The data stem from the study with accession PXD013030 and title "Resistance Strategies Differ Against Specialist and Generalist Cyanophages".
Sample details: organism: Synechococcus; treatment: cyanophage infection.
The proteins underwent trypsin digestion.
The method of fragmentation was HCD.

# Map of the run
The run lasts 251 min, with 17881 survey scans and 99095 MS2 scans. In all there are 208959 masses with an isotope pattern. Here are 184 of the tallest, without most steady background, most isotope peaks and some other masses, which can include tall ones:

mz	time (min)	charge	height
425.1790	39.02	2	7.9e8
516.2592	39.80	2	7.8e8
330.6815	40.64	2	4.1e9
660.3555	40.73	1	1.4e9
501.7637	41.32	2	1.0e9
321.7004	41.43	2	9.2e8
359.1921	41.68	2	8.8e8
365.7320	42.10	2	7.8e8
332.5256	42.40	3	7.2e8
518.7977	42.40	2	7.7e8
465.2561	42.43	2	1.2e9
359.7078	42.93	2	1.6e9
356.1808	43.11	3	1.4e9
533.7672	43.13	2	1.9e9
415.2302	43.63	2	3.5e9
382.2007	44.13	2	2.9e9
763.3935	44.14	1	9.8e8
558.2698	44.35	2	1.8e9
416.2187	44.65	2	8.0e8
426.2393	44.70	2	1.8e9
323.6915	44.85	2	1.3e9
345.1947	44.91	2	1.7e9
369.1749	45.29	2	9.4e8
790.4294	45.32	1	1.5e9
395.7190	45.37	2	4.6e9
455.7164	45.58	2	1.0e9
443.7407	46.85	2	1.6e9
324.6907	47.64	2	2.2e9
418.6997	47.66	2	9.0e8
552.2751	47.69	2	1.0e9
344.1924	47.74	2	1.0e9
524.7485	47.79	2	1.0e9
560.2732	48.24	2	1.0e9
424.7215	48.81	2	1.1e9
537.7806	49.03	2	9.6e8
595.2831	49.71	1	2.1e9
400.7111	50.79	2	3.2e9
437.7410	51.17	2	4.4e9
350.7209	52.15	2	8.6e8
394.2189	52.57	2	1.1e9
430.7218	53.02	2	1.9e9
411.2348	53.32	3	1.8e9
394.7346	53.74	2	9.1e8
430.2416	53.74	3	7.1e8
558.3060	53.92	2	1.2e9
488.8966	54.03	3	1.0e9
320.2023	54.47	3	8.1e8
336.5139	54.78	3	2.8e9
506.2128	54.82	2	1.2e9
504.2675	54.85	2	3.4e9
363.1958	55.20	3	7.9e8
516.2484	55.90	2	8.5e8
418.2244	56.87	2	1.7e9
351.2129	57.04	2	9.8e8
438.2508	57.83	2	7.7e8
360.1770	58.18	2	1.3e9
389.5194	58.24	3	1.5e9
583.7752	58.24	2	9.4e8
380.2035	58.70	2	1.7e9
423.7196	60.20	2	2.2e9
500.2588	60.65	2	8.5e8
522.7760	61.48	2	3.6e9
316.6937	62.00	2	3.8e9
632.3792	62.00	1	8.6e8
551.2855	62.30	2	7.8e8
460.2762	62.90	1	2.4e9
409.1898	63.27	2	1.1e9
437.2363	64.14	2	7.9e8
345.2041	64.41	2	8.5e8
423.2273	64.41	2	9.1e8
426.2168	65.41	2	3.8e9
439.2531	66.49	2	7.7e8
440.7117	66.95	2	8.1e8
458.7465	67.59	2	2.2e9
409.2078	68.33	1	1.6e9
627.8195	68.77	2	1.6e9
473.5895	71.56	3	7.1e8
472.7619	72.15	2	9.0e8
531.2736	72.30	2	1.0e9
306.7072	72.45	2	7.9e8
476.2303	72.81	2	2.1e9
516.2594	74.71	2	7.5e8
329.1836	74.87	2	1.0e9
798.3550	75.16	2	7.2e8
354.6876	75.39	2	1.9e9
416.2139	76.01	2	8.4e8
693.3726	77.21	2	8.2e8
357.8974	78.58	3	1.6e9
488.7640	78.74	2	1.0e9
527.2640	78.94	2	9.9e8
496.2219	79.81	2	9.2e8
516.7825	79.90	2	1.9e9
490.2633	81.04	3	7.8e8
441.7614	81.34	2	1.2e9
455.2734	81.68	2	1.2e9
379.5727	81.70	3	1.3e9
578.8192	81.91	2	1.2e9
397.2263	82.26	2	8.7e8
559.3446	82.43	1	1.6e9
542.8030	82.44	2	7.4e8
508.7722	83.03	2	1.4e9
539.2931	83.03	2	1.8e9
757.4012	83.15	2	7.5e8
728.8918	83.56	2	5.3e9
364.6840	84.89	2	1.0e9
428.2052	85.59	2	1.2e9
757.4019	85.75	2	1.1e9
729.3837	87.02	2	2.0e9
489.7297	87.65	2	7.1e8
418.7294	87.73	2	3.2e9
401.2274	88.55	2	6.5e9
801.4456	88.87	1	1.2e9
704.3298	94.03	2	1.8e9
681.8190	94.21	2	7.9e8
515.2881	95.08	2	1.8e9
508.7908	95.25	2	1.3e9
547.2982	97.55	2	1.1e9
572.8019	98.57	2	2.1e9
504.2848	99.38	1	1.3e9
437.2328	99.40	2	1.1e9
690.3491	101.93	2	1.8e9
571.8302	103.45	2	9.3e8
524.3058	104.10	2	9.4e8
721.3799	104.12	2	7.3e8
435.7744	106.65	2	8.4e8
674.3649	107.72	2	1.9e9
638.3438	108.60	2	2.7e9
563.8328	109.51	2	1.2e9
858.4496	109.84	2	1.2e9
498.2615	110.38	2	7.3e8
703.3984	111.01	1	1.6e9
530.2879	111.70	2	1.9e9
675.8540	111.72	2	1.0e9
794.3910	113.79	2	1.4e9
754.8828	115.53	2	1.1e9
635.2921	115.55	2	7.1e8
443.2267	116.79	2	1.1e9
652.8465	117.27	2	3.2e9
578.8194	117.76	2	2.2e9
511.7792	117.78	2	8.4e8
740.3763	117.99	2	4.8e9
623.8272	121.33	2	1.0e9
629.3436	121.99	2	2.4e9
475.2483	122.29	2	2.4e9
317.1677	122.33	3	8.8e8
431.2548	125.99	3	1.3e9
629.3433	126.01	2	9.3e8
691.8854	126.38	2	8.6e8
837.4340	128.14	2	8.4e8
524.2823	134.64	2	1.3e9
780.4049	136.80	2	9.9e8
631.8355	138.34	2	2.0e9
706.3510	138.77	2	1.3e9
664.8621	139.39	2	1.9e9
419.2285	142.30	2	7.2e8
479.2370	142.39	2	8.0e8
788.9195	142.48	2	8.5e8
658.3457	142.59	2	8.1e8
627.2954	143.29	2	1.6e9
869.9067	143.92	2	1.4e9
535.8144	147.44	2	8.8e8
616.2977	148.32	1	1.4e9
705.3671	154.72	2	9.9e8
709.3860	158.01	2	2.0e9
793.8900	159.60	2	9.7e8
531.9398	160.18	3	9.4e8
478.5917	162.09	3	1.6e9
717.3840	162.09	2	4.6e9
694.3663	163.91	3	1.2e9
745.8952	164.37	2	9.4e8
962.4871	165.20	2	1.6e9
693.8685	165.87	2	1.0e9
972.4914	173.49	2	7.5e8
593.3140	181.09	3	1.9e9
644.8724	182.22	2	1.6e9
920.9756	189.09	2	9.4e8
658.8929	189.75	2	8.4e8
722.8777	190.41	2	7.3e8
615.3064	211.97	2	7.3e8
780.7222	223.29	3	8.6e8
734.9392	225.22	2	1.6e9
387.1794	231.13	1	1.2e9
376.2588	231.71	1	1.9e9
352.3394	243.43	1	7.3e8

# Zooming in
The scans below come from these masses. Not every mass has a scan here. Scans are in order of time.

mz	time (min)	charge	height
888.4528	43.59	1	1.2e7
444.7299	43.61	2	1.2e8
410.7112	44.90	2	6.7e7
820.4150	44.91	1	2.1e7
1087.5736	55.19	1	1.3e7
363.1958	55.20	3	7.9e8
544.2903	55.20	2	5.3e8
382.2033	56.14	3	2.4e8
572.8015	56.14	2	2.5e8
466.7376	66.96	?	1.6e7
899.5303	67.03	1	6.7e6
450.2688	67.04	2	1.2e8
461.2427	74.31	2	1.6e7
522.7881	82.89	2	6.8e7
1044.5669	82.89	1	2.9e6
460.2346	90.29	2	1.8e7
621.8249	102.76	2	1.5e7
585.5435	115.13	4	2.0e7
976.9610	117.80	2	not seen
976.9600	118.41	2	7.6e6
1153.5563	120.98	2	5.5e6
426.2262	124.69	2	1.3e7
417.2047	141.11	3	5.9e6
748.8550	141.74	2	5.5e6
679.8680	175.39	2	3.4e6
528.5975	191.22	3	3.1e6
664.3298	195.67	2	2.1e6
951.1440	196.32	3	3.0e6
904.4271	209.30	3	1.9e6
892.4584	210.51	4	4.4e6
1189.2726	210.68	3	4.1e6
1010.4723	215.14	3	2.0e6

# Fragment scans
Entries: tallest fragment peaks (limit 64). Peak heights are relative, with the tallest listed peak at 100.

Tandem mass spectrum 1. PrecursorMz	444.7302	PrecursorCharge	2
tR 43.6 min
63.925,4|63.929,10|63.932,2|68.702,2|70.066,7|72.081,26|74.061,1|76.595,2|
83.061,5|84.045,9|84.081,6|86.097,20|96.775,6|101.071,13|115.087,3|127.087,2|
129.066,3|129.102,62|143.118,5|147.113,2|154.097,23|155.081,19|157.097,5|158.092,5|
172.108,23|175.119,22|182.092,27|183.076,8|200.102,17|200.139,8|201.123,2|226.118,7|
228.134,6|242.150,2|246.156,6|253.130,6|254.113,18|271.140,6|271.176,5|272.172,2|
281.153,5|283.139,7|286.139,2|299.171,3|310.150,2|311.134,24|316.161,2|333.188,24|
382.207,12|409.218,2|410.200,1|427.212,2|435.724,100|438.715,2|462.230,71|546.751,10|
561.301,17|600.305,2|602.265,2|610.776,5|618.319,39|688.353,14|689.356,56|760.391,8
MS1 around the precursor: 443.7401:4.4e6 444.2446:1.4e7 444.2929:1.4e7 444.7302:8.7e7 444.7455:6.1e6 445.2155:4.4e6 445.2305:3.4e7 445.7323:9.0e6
Annotation: 72.08 imm. V, 84.05 imm. E-H2O, 101.07 a1, 129.07 int(AG), 129.10 int(GV-CO), 157.10 int(GV), 158.09 y1-NH3, 172.11 a2, 175.12 y1, 182.09 b2-H2O, 183.08 b2-NH3, 200.10 b2, 228.13 int(AGV), 246.16 y2, 253.13 b3-H2O, 254.11 b3-NH3, 271.14 b3, 281.15 y5++, 286.14 int(GVE), 299.17 int(AAGV), 310.15 b4-H2O, 311.13 b4-NH3, 316.16 y3-NH3, 333.19 y3, 409.22 b5-H2O, 410.20 b5-NH3, 435.72 prec-H2O++, 462.23 y4, 561.30 y5, 600.31 y6-H2O, 618.32 y6, 689.36 y7, 760.39 y8
Candidates, best first:
#1 QAAGVESAR - 0.99

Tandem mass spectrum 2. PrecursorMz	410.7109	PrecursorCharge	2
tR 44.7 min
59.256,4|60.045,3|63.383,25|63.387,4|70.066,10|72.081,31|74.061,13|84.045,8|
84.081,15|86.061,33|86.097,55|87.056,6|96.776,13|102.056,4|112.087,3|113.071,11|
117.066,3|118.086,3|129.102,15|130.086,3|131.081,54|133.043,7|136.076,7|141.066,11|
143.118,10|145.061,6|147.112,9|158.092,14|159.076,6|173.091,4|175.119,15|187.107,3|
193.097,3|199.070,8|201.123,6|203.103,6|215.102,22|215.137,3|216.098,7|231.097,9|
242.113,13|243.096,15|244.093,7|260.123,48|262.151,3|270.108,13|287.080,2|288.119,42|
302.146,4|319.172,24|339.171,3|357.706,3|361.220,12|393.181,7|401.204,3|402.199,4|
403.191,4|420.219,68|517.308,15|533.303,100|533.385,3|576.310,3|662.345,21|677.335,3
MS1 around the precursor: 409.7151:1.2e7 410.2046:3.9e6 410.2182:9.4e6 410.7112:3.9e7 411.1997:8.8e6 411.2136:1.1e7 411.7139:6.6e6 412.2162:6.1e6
Annotation: 60.05 imm. S, 74.06 imm. T, 84.05 imm. E-H2O, 86.10 imm. L/I, 102.06 imm. E, 112.09 imm. R-NH3, 117.07 int(GS-CO), 131.08 a1, 145.06 int(GS), 158.09 y1-NH3, 159.08 b1, 175.12 y1, 215.14 int(IT), 260.12 a2, 262.15 y2, 270.11 b2-H2O, 288.12 b2, 302.15 y3-NH3, 319.17 y3, 401.20 b3, 402.20 prec-NH3++, 403.19 y4-NH3, 420.22 y4, 533.30 y5, 662.35 y6
Candidates, best first:
#1 (cam)-TEITGSR - 0.90

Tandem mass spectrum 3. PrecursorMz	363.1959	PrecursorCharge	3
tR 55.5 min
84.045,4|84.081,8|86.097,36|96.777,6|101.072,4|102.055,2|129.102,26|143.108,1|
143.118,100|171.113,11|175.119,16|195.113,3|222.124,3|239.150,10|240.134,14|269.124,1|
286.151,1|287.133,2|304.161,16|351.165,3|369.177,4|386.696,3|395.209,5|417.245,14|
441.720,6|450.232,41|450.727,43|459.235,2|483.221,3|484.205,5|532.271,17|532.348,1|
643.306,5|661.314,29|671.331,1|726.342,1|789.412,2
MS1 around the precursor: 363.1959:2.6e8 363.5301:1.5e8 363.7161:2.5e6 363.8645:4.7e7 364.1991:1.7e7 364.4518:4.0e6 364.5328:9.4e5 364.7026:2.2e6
Annotation: 84.05 imm. E-H2O, 84.08 imm. K-NH3, 86.10 imm. L/I, 101.07 imm. Q, 102.06 imm. E, 143.12 a2, 171.11 b2, 175.12 y1, 286.15 y2-H2O, 287.13 y2-NH3, 304.16 y2, 386.70 y6-NH3++, 395.21 y6++, 417.25 y3, 450.23 y7-H2O++, 450.73 y7-NH3++, 459.24 y7++, 532.27 y4, 643.31 y5-H2O, 661.31 y5, 671.33 b6, 789.41 y6
Candidates, best first:
#1 GIQKEDIER - 0.99

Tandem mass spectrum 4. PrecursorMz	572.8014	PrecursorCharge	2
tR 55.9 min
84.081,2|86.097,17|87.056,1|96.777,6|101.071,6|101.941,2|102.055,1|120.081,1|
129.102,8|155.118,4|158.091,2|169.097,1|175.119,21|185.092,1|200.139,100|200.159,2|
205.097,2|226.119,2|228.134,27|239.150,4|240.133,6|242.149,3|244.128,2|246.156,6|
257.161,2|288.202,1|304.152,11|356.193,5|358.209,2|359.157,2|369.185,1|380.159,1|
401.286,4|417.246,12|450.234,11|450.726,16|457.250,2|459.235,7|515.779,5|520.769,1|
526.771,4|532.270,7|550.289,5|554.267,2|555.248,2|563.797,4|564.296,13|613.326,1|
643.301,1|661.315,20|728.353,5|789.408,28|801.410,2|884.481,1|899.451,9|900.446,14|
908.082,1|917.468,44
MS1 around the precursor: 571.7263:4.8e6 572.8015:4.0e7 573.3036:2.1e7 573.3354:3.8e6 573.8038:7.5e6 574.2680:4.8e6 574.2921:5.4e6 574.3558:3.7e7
Compared with scan 3, the neutral mass is about 57.02 Da heavier. Recurring here: that scan's y1, y3, y4, y5, y6 and y7++. Shifted by that mass: that scan's b2 to 228.13, b6 to 728.35.
Annotation: 84.08 imm. K-NH3, 86.10 imm. L/I, 87.06 a1, 101.07 imm. Q, 102.06 imm. E, 158.09 y1-NH3, 175.12 y1, 200.14 a2, 228.13 b2, 242.15 int(IQ), 257.16 int(QK), 356.19 b3, 417.25 y3, 450.23 y7-H2O++, 450.73 y7-NH3++, 459.24 y7++, 515.78 y8++, 532.27 y4, 563.80 prec-H2O++, 613.33 b5, 643.30 y5-H2O, 661.32 y5, 728.35 b6, 789.41 y6, 899.45 y7-H2O, 900.45 y7-NH3, 917.47 y7
Candidates, best first:
#1 (cam)-GIQKEDIER - 0.85
#2 something else - 0.15

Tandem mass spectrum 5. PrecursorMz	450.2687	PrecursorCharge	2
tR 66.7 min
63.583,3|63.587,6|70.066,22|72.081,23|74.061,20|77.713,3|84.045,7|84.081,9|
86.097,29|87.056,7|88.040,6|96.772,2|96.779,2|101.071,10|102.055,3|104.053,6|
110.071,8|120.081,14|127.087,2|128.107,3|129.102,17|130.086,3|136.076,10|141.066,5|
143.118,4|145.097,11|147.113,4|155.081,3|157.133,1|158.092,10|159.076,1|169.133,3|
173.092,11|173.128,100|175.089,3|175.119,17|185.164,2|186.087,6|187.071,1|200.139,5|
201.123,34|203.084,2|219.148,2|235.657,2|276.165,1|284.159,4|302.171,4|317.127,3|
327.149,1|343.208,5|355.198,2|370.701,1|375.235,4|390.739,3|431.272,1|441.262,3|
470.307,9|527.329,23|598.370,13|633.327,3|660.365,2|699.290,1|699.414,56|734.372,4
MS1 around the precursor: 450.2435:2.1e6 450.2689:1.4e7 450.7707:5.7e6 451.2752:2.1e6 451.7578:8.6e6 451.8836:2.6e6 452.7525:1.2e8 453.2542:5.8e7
Annotation: 70.07 imm. P, 72.08 imm. V, 74.06 a1, 127.09 int(GP-CO), 145.10 int(TA-CO), 155.08 int(GP), 158.09 y1-NH3, 173.09 int(TA), 173.13 a2, 175.12 y1, 201.12 b2, 235.66 y4++, 284.16 b3-H2O, 302.17 b3, 355.20 b4-H2O, 390.74 y8-H2O++, 441.26 prec-H2O++, 470.31 y4, 527.33 y5, 598.37 y6, 699.41 y7
Candidates, best first:
#1 TVTAGPVVR - 0.99

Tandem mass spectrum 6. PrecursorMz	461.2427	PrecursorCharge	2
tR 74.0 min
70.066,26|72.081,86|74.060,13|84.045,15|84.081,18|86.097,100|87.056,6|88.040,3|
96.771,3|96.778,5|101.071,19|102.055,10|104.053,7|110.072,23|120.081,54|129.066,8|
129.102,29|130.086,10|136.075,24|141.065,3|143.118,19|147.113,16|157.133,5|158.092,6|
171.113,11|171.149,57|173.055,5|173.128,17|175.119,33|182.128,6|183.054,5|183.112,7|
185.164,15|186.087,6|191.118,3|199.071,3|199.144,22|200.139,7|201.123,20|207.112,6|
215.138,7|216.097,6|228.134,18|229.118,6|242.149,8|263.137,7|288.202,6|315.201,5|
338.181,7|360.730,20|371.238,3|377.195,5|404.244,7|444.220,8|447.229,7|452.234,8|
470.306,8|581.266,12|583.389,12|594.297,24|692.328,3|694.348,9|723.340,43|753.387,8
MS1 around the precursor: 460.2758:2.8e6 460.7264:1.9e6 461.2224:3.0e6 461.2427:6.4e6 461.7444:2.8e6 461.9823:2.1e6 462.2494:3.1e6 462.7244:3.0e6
Annotation: 72.08 imm. V, 84.05 imm. E-H2O, 87.06 imm. N, 102.06 imm. E, 120.08 imm. F, 158.09 y1-NH3, 171.15 a2, 175.12 y1, 199.14 b2, 447.23 y4, 452.23 prec-H2O++, 594.30 y5, 723.34 y6
Candidates, best first:
#1 VVEFSNAR - 0.95

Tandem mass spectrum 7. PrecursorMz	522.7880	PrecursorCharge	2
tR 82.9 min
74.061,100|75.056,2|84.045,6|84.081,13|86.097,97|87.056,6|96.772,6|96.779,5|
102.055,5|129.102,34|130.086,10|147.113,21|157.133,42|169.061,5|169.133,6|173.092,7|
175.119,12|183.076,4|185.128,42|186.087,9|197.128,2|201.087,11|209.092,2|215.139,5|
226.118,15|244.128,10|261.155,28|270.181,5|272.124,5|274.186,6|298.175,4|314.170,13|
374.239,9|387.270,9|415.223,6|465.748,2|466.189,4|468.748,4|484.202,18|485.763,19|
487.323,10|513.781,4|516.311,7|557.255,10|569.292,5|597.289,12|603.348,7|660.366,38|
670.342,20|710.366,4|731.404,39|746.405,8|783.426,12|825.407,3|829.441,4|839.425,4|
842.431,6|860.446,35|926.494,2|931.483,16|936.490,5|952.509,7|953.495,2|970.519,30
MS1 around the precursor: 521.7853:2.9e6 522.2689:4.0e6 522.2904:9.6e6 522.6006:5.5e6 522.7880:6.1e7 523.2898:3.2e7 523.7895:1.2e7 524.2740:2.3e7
Annotation: 84.05 imm. E-H2O, 86.10 imm. L/I, 102.06 imm. E, 157.13 a2, 173.09 int(AE-CO), 175.12 y1, 183.08 int(AE-H2O), 185.13 b2, 201.09 int(AE), 272.12 int(AEA), 274.19 y2, 314.17 b3, 387.27 y3, 513.78 prec-H2O++, 516.31 y4, 603.35 y5, 660.37 y6, 731.40 y7, 842.43 y8-H2O, 860.45 y8, 931.48 y9
Candidates, best first:
#1 LAEAGSEIVR - 0.99

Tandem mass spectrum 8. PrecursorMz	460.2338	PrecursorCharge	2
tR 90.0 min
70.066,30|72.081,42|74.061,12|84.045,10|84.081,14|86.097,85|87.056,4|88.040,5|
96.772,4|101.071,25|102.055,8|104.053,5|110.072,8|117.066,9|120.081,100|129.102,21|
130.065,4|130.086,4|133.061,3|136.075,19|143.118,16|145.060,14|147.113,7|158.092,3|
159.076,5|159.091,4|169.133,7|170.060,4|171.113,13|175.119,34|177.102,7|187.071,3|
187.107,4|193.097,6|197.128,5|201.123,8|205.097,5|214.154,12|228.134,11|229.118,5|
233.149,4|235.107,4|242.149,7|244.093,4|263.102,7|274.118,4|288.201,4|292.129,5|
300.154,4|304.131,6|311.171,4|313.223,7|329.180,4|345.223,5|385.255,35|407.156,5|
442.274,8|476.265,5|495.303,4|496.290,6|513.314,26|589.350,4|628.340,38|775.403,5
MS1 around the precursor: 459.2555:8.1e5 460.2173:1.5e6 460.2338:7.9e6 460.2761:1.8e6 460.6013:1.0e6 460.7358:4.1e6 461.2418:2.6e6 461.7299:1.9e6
Annotation: 70.07 imm. P, 84.05 imm. Q-NH3, 86.10 imm. L/I, 88.04 imm. D, 101.07 imm. Q, 117.07 a2, 120.08 imm. F, 145.06 b2, 158.09 y1-NH3, 175.12 y1, 177.10 int(GF-CO), 205.10 int(GF), 235.11 int(FD-CO), 244.09 int(DQ), 263.10 int(FD), 274.12 b3-H2O, 288.20 y2, 292.13 b3, 385.26 y3, 407.16 b4, 495.30 y4-H2O, 496.29 y4-NH3, 513.31 y4, 628.34 y5, 775.40 y6
Candidates, best first:
#1 SGFDQPLR - 0.99

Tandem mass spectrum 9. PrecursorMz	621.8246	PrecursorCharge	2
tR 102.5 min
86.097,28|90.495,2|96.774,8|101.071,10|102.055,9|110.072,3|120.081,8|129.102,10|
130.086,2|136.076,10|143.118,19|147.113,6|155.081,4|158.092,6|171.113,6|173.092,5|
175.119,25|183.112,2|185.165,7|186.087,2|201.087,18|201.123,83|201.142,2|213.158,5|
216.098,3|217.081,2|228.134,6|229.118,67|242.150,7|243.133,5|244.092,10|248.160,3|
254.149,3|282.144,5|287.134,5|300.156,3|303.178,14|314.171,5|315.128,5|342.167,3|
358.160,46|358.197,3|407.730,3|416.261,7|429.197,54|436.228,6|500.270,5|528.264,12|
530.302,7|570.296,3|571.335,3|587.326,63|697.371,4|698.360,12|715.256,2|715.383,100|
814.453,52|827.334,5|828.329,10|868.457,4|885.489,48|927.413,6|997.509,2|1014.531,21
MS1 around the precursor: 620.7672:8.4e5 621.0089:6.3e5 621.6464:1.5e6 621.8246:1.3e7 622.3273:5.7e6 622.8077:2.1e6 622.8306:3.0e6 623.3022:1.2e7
Annotation: 86.10 imm. L/I, 101.07 imm. Q, 102.06 imm. E, 143.12 int(AV-CO), 158.09 y1-NH3, 171.11 int(AV), 173.09 int(EA-CO), 175.12 y1, 186.09 int(QG), 201.09 int(EA), 201.12 a2, 228.13 int(VQ), 229.12 b2, 242.15 int(IQ), 243.13 int(LE), 282.14 int(EAV-H2O), 300.16 int(EAV), 303.18 y2, 314.17 int(LEA), 358.16 b3, 358.20 y6++, 407.73 y7++, 416.26 y3, 429.20 b4, 500.27 a5, 528.26 b5, 530.30 y4, 570.30 y5-NH3, 587.33 y5, 698.36 y6-NH3, 715.38 y6, 814.45 y7, 868.46 y8-NH3, 885.49 y8, 997.51 y9-NH3, 1014.53 y9
Candidates, best first:
#1 DLEAVQGNIQR - 0.99

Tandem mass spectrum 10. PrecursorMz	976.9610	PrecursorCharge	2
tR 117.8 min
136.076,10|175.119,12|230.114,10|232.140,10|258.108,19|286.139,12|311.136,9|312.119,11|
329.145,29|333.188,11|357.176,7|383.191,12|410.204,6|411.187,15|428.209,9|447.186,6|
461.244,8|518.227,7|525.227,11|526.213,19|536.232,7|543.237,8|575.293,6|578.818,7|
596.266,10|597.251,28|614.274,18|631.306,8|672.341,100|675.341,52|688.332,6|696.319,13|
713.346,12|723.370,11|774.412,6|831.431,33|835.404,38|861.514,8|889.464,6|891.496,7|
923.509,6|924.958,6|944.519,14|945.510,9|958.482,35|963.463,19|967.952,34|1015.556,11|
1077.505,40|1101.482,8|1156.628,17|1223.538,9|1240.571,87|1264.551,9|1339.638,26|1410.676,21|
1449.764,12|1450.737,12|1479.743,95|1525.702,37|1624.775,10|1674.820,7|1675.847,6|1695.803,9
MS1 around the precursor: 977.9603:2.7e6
Annotation: 136.08 imm. Y, 175.12 y1, 230.11 a2, 232.14 y2, 258.11 b2, 286.14 int(AVD), 311.14 b3-H2O, 312.12 b3-NH3, 329.15 b3, 333.19 y3, 357.18 int(AVDA), 410.20 b4-H2O, 411.19 b4-NH3, 428.21 b4, 461.24 y5, 525.23 b5-H2O, 526.21 b5-NH3, 543.24 b5, 575.29 y6, 596.27 b6-H2O, 597.25 b6-NH3, 614.27 b6, 672.34 y7, 696.32 b7-NH3, 713.35 b7, 835.40 y8, 963.46 y9, 967.95 prec-H2O++, 1077.51 y10, 1101.48 b10-NH3, 1223.54 y11-NH3, 1240.57 y11, 1264.55 b11-NH3, 1339.64 y12, 1410.68 y13, 1525.70 y14, 1624.78 y15, 1695.80 y16
Candidates, best first:
#1 QEAVDAVYNQYPNGATGR - 0.99

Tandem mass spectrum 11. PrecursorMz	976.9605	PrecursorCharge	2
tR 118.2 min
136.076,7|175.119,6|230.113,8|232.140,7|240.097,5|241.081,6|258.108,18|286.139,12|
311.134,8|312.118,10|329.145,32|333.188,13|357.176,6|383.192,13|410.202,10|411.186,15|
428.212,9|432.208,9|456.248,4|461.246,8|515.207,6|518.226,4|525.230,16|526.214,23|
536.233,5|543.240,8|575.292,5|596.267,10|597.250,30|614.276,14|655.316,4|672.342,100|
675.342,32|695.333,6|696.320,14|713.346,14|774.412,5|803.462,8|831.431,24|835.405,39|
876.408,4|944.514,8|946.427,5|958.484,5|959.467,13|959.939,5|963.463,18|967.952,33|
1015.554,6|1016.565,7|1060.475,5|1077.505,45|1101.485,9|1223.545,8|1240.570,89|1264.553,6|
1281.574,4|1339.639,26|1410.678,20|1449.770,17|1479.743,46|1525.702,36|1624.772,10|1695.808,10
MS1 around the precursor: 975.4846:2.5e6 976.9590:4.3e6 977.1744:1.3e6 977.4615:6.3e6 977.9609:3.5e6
The same precursor as scan 10 and at about the same time. The peaks in common include scan 10's y9, y10, y11, y12, y13, y14, y15 and y16.
Annotation: 136.08 imm. Y, 175.12 y1, 230.11 a2, 232.14 y2, 240.10 b2-H2O, 241.08 b2-NH3, 258.11 b2, 286.14 int(AVD), 311.13 b3-H2O, 312.12 b3-NH3, 329.15 b3, 333.19 y3, 357.18 int(AVDA), 410.20 b4-H2O, 411.19 b4-NH3, 428.21 b4, 461.25 y5, 525.23 b5-H2O, 526.21 b5-NH3, 543.24 b5, 575.29 y6, 596.27 b6-H2O, 597.25 b6-NH3, 614.28 b6, 655.32 y7-NH3, 672.34 y7, 695.33 b7-H2O, 696.32 b7-NH3, 713.35 b7, 835.41 y8, 876.41 b8, 963.46 y9, 967.95 prec-H2O++, 1060.48 y10-NH3, 1077.51 y10, 1101.49 b10-NH3, 1223.55 y11-NH3, 1240.57 y11, 1264.55 b11-NH3, 1281.57 b11, 1339.64 y12, 1410.68 y13, 1525.70 y14, 1624.77 y15, 1695.81 y16
Candidates, best first:
#1 QEAVDAVYNQYPNGATGR - 0.99

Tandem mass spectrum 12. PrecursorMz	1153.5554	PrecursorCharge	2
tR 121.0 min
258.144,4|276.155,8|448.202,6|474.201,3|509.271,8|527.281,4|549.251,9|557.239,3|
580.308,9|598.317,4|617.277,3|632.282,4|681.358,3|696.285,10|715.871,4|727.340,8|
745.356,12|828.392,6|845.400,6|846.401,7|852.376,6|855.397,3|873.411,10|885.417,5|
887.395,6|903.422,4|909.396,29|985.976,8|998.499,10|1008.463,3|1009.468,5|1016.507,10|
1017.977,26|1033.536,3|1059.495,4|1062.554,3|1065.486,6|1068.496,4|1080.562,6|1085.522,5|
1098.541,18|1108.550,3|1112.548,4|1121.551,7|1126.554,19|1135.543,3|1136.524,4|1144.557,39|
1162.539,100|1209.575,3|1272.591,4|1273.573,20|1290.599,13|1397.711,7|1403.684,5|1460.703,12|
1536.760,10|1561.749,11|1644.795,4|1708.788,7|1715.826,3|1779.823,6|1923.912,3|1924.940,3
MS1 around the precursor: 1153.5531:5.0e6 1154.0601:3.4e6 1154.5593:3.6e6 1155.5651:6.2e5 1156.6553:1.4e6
Annotation: 258.14 y2-H2O, 276.16 y2, 448.20 y4, 474.20 int(PSAAM(ox)), 509.27 b6-H2O, 527.28 b6, 549.25 y5, 580.31 b7-H2O, 598.32 b7, 681.36 b8-CH4SO, 696.29 y6, 727.34 b8-H2O, 745.36 b8, 828.39 b9-H2O, 845.40 y9-CH4SO, 846.40 b9, 852.38 y8, 885.42 b10-H2O, 903.42 b10, 909.40 y9, 985.98 y21-CH4SO++, 998.50 b11-H2O, 1008.46 y10, 1009.47 y21-NH3++, 1016.51 b11, 1017.98 y21++, 1059.50 y22-H2O++, 1065.49 y11, 1068.50 y22++, 1080.56 b12-CH4SO, 1098.54 y12-CH4SO, 1121.55 prec-CH4SO++, 1126.55 b12-H2O, 1144.56 b12, 1162.54 y12, 1272.59 y13-H2O, 1273.57 y13-NH3, 1290.60 y13, 1397.71 b15, 1403.68 y14, 1460.70 y15, 1561.75 y16, 1644.80 y17-CH4SO, 1708.79 y17, 1715.83 y18-CH4SO, 1779.82 y18
Candidates, best first:
#1 LGTPSAAM(ox)TGIQPGVGGVM(ox)TGDEK - 0.99

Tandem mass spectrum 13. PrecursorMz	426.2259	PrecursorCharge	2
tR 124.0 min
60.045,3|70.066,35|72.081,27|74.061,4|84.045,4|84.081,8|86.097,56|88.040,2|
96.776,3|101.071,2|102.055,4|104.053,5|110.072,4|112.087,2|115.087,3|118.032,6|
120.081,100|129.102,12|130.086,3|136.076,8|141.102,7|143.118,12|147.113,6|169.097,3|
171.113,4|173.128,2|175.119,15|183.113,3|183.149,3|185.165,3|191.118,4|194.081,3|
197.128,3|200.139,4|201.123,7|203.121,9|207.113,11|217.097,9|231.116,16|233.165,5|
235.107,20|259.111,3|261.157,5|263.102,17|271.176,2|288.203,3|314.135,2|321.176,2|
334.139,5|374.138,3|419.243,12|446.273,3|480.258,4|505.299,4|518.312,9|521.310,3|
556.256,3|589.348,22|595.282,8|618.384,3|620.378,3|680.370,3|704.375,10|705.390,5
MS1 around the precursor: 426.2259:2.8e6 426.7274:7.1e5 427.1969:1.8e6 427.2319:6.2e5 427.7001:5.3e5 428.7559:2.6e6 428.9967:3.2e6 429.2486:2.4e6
Annotation: 72.08 imm. V, 86.10 imm. L/I, 88.04 imm. D, 104.05 imm. M, 112.09 imm. R-NH3, 120.08 imm. F, 143.12 int(AV-CO), 171.11 int(AV), 175.12 y1, 203.12 int(VM-CO), 231.12 int(VM), 235.11 a2, 263.10 b2, 271.18 y2-NH3, 288.20 y2, 334.14 b3, 419.24 y3, 518.31 y4, 589.35 y5, 704.38 y6
Candidates, best first:
#1 FDAVMLR - 0.99

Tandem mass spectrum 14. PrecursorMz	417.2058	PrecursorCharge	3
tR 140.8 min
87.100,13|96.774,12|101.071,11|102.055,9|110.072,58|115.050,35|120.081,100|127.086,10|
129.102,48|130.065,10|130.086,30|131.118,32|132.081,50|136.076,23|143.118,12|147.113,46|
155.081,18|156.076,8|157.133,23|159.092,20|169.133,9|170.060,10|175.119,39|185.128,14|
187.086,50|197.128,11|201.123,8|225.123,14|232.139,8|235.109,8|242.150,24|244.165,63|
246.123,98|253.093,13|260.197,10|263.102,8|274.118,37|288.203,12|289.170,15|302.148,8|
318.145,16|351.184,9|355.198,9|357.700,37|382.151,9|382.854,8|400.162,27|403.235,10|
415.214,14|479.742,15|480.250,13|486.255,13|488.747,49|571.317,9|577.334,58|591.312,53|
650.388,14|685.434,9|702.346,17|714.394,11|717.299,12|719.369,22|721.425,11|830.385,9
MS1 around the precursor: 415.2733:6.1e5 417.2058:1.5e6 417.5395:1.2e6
Annotation: 110.07 imm. H, 120.08 imm. F, 127.09 int(PG-CO), 129.10 y1-H2O, 130.09 y1-NH3, 136.08 imm. Y, 147.11 y1, 155.08 int(PG), 159.09 imm. W, 235.11 int(FD-CO), 246.12 a2, 253.09 int(DH), 260.20 y2, 263.10 int(FD), 274.12 b2, 289.17 y5++, 318.15 int(PGY), 357.70 y6++, 400.16 int(FDH), 415.21 y7++, 479.74 y8-H2O++, 488.75 y8++, 577.33 y5, 714.39 y6
Candidates, best first:
#1 SWFDHPGYIK - 0.99

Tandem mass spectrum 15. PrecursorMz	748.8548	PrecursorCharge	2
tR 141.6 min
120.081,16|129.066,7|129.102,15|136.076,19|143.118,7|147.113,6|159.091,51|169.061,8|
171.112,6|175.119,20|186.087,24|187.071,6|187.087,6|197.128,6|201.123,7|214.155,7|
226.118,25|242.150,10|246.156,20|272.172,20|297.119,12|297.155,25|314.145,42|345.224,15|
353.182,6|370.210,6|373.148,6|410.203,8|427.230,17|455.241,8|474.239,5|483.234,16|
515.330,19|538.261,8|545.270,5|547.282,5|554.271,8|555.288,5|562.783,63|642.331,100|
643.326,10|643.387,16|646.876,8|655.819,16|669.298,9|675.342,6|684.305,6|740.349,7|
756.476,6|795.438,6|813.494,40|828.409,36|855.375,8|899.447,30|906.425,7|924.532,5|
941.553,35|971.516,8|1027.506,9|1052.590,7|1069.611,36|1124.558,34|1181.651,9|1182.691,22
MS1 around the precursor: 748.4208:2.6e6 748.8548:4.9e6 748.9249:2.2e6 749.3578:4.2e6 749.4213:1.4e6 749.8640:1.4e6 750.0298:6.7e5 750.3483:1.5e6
Annotation: 129.07 int(AG), 159.09 imm. W, 169.06 b2-H2O, 175.12 y1, 187.07 b2, 226.12 int(PQ), 297.16 int(PQA), 373.15 b3, 474.24 y5, 483.23 int(WPQA), 554.27 y11-NH3++, 562.78 y11++, 642.33 y7, 655.82 y12++, 669.30 b6, 828.41 y8, 855.38 b7, 899.45 y9, 1027.51 y10, 1124.56 y11
Candidates, best first:
#1 GEWPQAWPAGQGGR - 0.99
Further peaks fit a co-eluting peptide: GQQLQQGIQGLVAR, charge 2, m/z 748.42; its peaks: 186.09 b2, 246.16 y2, 314.15 b3, 345.22 y3, 427.23 b4, 515.33 y5, 555.29 b5, 643.39 y6, 756.48 y7, 813.49 y8, 941.55 y9, 1069.61 y10, 1182.69 y11

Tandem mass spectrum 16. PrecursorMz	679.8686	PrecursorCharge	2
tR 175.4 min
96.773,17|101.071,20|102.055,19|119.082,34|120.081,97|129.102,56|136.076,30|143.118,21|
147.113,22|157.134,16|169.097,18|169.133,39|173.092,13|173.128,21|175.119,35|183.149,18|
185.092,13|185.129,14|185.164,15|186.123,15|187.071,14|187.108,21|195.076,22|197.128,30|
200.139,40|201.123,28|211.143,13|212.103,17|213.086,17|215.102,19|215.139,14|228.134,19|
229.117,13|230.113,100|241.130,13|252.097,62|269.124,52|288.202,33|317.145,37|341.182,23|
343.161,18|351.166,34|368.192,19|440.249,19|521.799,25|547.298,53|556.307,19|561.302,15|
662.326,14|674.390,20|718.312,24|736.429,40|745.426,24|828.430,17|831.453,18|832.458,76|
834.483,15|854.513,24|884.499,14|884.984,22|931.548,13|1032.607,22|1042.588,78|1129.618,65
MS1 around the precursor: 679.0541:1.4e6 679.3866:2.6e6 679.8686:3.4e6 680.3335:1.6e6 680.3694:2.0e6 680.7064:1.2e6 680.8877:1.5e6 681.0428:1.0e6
Annotation: 101.07 imm. Q, 175.12 y1, 212.10 b2-H2O, 213.09 b2-NH3, 230.11 b2, 317.15 b3, 521.80 y10++, 556.31 y11-H2O++, 561.30 y5, 674.39 y6, 745.43 y7, 832.46 y8, 1042.59 y10, 1129.62 y11
Candidates, best first:
#1 TQSPISALSDLAR - 0.99

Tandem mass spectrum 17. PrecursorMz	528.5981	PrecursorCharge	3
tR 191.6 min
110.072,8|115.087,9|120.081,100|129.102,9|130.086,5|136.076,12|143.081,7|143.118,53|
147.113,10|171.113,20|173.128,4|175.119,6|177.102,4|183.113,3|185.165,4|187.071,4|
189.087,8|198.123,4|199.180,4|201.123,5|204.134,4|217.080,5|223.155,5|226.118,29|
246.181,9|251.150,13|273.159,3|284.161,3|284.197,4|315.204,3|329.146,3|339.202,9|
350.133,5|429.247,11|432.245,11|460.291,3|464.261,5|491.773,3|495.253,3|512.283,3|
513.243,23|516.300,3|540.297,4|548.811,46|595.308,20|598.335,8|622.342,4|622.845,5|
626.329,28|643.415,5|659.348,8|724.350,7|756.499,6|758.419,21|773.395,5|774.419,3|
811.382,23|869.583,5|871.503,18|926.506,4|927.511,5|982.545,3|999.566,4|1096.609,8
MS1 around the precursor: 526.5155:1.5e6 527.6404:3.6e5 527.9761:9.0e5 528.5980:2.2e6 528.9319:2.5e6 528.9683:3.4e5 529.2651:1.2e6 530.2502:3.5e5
Annotation: 110.07 imm. H, 120.08 imm. F, 129.10 y1-H2O, 130.09 y1-NH3, 136.08 imm. Y, 147.11 y1, 187.07 int(GE), 189.09 int(SE-CO), 217.08 int(SE), 223.16 a2, 246.18 y2, 251.15 b2, 350.13 int(EYG), 432.25 y4, 513.24 b4, 595.31 y5, 598.34 a5, 626.33 b5, 724.35 y6, 773.40 b6, 811.38 y7
Candidates, best first:
#1 HLFDLFSEYGEVK - 0.99

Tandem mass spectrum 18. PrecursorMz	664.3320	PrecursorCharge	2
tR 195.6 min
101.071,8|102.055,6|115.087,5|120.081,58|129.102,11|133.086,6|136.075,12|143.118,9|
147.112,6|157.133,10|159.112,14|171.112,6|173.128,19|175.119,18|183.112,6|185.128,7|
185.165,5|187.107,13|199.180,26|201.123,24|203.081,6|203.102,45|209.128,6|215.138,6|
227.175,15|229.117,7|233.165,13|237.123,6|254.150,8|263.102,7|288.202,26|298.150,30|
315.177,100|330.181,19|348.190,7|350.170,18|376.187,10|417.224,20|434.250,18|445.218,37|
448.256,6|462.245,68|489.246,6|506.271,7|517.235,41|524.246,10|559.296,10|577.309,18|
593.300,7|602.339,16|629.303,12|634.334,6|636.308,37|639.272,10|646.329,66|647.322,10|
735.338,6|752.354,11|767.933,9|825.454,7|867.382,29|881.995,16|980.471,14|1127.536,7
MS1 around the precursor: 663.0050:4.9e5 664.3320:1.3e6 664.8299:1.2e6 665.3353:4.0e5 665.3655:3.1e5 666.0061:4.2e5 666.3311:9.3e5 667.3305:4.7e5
Annotation: 120.08 imm. F, 173.13 a2, 175.12 y1, 183.11 b2-H2O, 201.12 b2, 330.18 b3-H2O, 348.19 b3, 376.19 int(FID), 524.25 y4, 639.27 y5, 752.35 y6, 867.38 y7, 980.47 y8, 1127.54 y9
Candidates, best first:
#1 LSFIDIDSFDR - 0.99

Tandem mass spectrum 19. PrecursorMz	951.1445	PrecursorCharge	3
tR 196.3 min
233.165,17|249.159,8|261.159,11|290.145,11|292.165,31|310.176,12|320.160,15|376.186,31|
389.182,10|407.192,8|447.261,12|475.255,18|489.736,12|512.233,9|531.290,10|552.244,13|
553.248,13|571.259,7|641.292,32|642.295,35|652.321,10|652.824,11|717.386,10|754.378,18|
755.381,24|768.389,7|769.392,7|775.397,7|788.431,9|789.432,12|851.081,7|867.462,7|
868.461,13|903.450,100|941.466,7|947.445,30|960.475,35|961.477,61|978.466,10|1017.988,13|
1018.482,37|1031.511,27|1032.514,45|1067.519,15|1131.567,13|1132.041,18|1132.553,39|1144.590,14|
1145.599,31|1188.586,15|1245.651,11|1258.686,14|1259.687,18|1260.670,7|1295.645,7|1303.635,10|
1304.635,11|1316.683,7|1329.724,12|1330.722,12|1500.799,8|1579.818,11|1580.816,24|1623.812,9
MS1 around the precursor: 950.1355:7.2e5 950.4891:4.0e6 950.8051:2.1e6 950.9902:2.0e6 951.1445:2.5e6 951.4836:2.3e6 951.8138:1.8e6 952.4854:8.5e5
Annotation: 233.17 a2, 261.16 b2, 292.17 y2-H2O, 310.18 y2, 376.19 b3, 407.19 y3-H2O, 447.26 a4, 475.26 b4, 512.23 y4, 717.39 b6, 903.45 y16++, 1017.99 y18++, 1018.48 y18++ 13C, 1067.52 y19++, 1132.04 y20++, 1188.59 y21++
Candidates, best first:
#1 FIDVIEVNDPPSITLDRDALDSDYK via the M+1 peak - 0.90

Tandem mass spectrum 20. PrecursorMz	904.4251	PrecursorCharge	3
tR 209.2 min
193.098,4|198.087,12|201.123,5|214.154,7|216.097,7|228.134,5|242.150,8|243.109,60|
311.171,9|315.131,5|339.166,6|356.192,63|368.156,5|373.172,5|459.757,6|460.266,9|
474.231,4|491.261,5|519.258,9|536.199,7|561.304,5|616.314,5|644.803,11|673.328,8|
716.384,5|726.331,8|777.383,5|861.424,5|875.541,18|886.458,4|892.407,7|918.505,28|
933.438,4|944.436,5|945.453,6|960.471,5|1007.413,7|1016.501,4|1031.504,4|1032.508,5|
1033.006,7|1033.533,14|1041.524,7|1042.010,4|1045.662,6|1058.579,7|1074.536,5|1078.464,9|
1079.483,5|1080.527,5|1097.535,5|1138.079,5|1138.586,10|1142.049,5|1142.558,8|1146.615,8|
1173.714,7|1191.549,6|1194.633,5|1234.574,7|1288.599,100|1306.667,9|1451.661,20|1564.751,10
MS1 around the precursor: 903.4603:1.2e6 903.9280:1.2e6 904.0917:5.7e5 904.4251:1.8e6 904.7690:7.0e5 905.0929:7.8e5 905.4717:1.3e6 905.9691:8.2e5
Annotation: 459.76 y8++, 561.30 y5, 918.51 y8, 1016.50 y9-NH3, 1033.53 y9, 1146.62 y10
Candidates, best first:
#1 TSEETNDVQAVM(ox)DGALDPFIDASLR via the M+1 peak - 0.60
#2 something else - 0.40

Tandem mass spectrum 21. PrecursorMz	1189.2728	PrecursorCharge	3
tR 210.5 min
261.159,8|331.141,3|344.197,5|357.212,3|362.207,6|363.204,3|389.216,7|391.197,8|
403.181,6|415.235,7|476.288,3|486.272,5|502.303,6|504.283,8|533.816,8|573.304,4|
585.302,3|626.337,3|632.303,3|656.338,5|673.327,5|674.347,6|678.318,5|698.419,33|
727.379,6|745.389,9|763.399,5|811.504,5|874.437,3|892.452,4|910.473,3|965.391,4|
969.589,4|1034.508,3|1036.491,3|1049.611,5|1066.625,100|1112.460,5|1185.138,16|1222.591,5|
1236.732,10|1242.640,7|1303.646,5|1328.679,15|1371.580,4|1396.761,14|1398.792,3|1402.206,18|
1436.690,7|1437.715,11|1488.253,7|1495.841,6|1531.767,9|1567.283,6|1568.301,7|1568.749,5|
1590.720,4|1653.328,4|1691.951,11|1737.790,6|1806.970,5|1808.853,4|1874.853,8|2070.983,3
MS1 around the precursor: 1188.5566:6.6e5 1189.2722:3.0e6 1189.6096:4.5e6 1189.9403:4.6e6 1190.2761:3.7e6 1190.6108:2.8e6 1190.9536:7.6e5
Annotation: 261.16 b2, 331.14 int(C(cam)GL), 344.20 b3-H2O, 362.21 b3, 389.22 y3, 391.20 int(FTAA), 415.24 b4-H2O, 476.29 y9-H2O++, 486.27 b5-H2O, 502.30 y4, 504.28 b5, 533.82 y10++, 573.30 b6-H2O, 626.34 int(PVVC(cam)GL), 674.35 b7-H2O, 678.32 int(PNTHID), 698.42 y6, 745.39 b8-H2O, 763.40 b8, 811.50 y7, 892.45 b9-H2O, 910.47 b9, 1049.61 y10-NH3, 1066.63 y10, 1185.14 y22++, 1236.73 y12, 1242.64 y23++, 1328.68 y25++, 1396.76 y13, 1402.21 y26++, 1437.72 y27++, 1488.25 y28++, 1495.84 y14, 1531.77 y29++, 1567.28 y30++, 1653.33 y32++, 1691.95 y16, 1806.97 y17, 1874.85 b18, 2070.98 b20
Candidates, best first:
#1 IFTAASTAFGDDPNTHIDPVVC(cam)GLPGTLPVLNQK - 0.99

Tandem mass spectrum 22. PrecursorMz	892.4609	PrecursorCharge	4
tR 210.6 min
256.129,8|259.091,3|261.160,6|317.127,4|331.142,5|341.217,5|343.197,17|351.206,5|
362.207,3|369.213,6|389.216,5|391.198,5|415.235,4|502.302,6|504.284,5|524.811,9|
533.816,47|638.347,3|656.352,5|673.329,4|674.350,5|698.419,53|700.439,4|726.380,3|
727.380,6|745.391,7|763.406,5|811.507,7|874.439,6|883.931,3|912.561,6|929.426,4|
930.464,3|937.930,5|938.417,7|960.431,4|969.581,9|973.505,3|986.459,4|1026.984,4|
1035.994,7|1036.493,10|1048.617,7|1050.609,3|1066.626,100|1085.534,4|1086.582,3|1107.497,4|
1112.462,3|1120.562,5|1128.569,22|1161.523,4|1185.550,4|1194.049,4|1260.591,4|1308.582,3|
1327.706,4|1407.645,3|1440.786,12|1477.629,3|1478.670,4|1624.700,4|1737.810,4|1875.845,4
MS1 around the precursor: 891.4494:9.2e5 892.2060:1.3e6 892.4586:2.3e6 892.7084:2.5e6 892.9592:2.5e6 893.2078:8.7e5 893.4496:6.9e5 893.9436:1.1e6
Annotation: 256.13 int(PGT), 261.16 b2, 317.13 int(VC(cam)G), 331.14 int(C(cam)GL), 362.21 b3, 369.21 int(LPGT), 389.22 y3, 391.20 int(FTAA), 415.24 b4-H2O, 502.30 y4, 504.28 b5, 524.81 y10-H2O++, 533.82 y10++, 674.35 b7-H2O, 698.42 y6, 745.39 b8-H2O, 763.41 b8, 811.51 y7, 912.56 y8, 929.43 b18-NH3++, 937.93 b18++, 969.58 y9, 986.46 b19++, 1026.98 b20-H2O++, 1035.99 b20++, 1036.49 b20++ 13C, 1048.62 y10-H2O, 1066.63 y10, 1085.53 b21++, 1185.55 b23-NH3++, 1194.05 b23++
Candidates, best first:
#1 IFTAASTAFGDDPNTHIDPVVC(cam)GLPGTLPVLNQK via the M+1 peak - 0.90

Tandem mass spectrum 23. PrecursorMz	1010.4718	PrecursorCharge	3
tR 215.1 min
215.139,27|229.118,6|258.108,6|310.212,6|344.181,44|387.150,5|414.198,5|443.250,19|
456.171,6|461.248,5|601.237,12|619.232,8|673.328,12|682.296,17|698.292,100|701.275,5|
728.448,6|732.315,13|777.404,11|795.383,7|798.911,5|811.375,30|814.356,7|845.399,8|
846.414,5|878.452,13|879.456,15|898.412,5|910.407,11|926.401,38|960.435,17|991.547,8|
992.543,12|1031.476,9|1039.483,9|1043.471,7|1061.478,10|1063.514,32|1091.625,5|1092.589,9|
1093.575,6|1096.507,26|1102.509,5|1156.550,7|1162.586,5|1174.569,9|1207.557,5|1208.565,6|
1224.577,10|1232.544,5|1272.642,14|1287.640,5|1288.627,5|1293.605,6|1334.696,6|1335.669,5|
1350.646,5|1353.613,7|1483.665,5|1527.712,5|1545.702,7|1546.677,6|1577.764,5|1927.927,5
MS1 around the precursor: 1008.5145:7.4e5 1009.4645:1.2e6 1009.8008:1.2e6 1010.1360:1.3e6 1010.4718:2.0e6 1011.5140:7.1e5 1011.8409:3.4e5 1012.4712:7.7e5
Annotation: -
Candidates, best first: no confident match

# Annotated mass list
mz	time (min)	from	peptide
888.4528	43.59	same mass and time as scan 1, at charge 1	QAAGVESAR
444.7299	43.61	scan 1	QAAGVESAR
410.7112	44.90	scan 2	(cam)-TEITGSR
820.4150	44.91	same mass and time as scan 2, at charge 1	(cam)-TEITGSR
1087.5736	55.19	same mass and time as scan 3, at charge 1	GIQKEDIER
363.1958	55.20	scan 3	GIQKEDIER
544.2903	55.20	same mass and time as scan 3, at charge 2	GIQKEDIER
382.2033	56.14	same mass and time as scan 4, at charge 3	(cam)-GIQKEDIER
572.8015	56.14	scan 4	(cam)-GIQKEDIER
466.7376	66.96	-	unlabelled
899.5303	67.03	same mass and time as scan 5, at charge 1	TVTAGPVVR
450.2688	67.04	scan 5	TVTAGPVVR
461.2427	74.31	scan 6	VVEFSNAR
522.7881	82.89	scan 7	LAEAGSEIVR
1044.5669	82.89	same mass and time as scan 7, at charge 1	LAEAGSEIVR
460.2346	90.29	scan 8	SGFDQPLR
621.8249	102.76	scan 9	DLEAVQGNIQR
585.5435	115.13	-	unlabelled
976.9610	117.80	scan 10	QEAVDAVYNQYPNGATGR
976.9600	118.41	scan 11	QEAVDAVYNQYPNGATGR
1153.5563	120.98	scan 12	LGTPSAAM(ox)TGIQPGVGGVM(ox)TGDEK
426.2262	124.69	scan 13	FDAVMLR
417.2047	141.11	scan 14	SWFDHPGYIK
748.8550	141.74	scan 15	GEWPQAWPAGQGGR
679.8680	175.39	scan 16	TQSPISALSDLAR
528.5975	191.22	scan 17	HLFDLFSEYGEVK
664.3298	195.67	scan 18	LSFIDIDSFDR
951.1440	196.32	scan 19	FIDVIEVNDPPSITLDRDALDSDYK via the M+1 peak
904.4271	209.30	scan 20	TSEETNDVQAVM(ox)DGALDPFIDASLR via the M+1 peak (uncertain)
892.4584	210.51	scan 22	IFTAASTAFGDDPNTHIDPVVC(cam)GLPGTLPVLNQK via the M+1 peak
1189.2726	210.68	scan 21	IFTAASTAFGDDPNTHIDPVVC(cam)GLPGTLPVLNQK
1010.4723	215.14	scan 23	unlabelled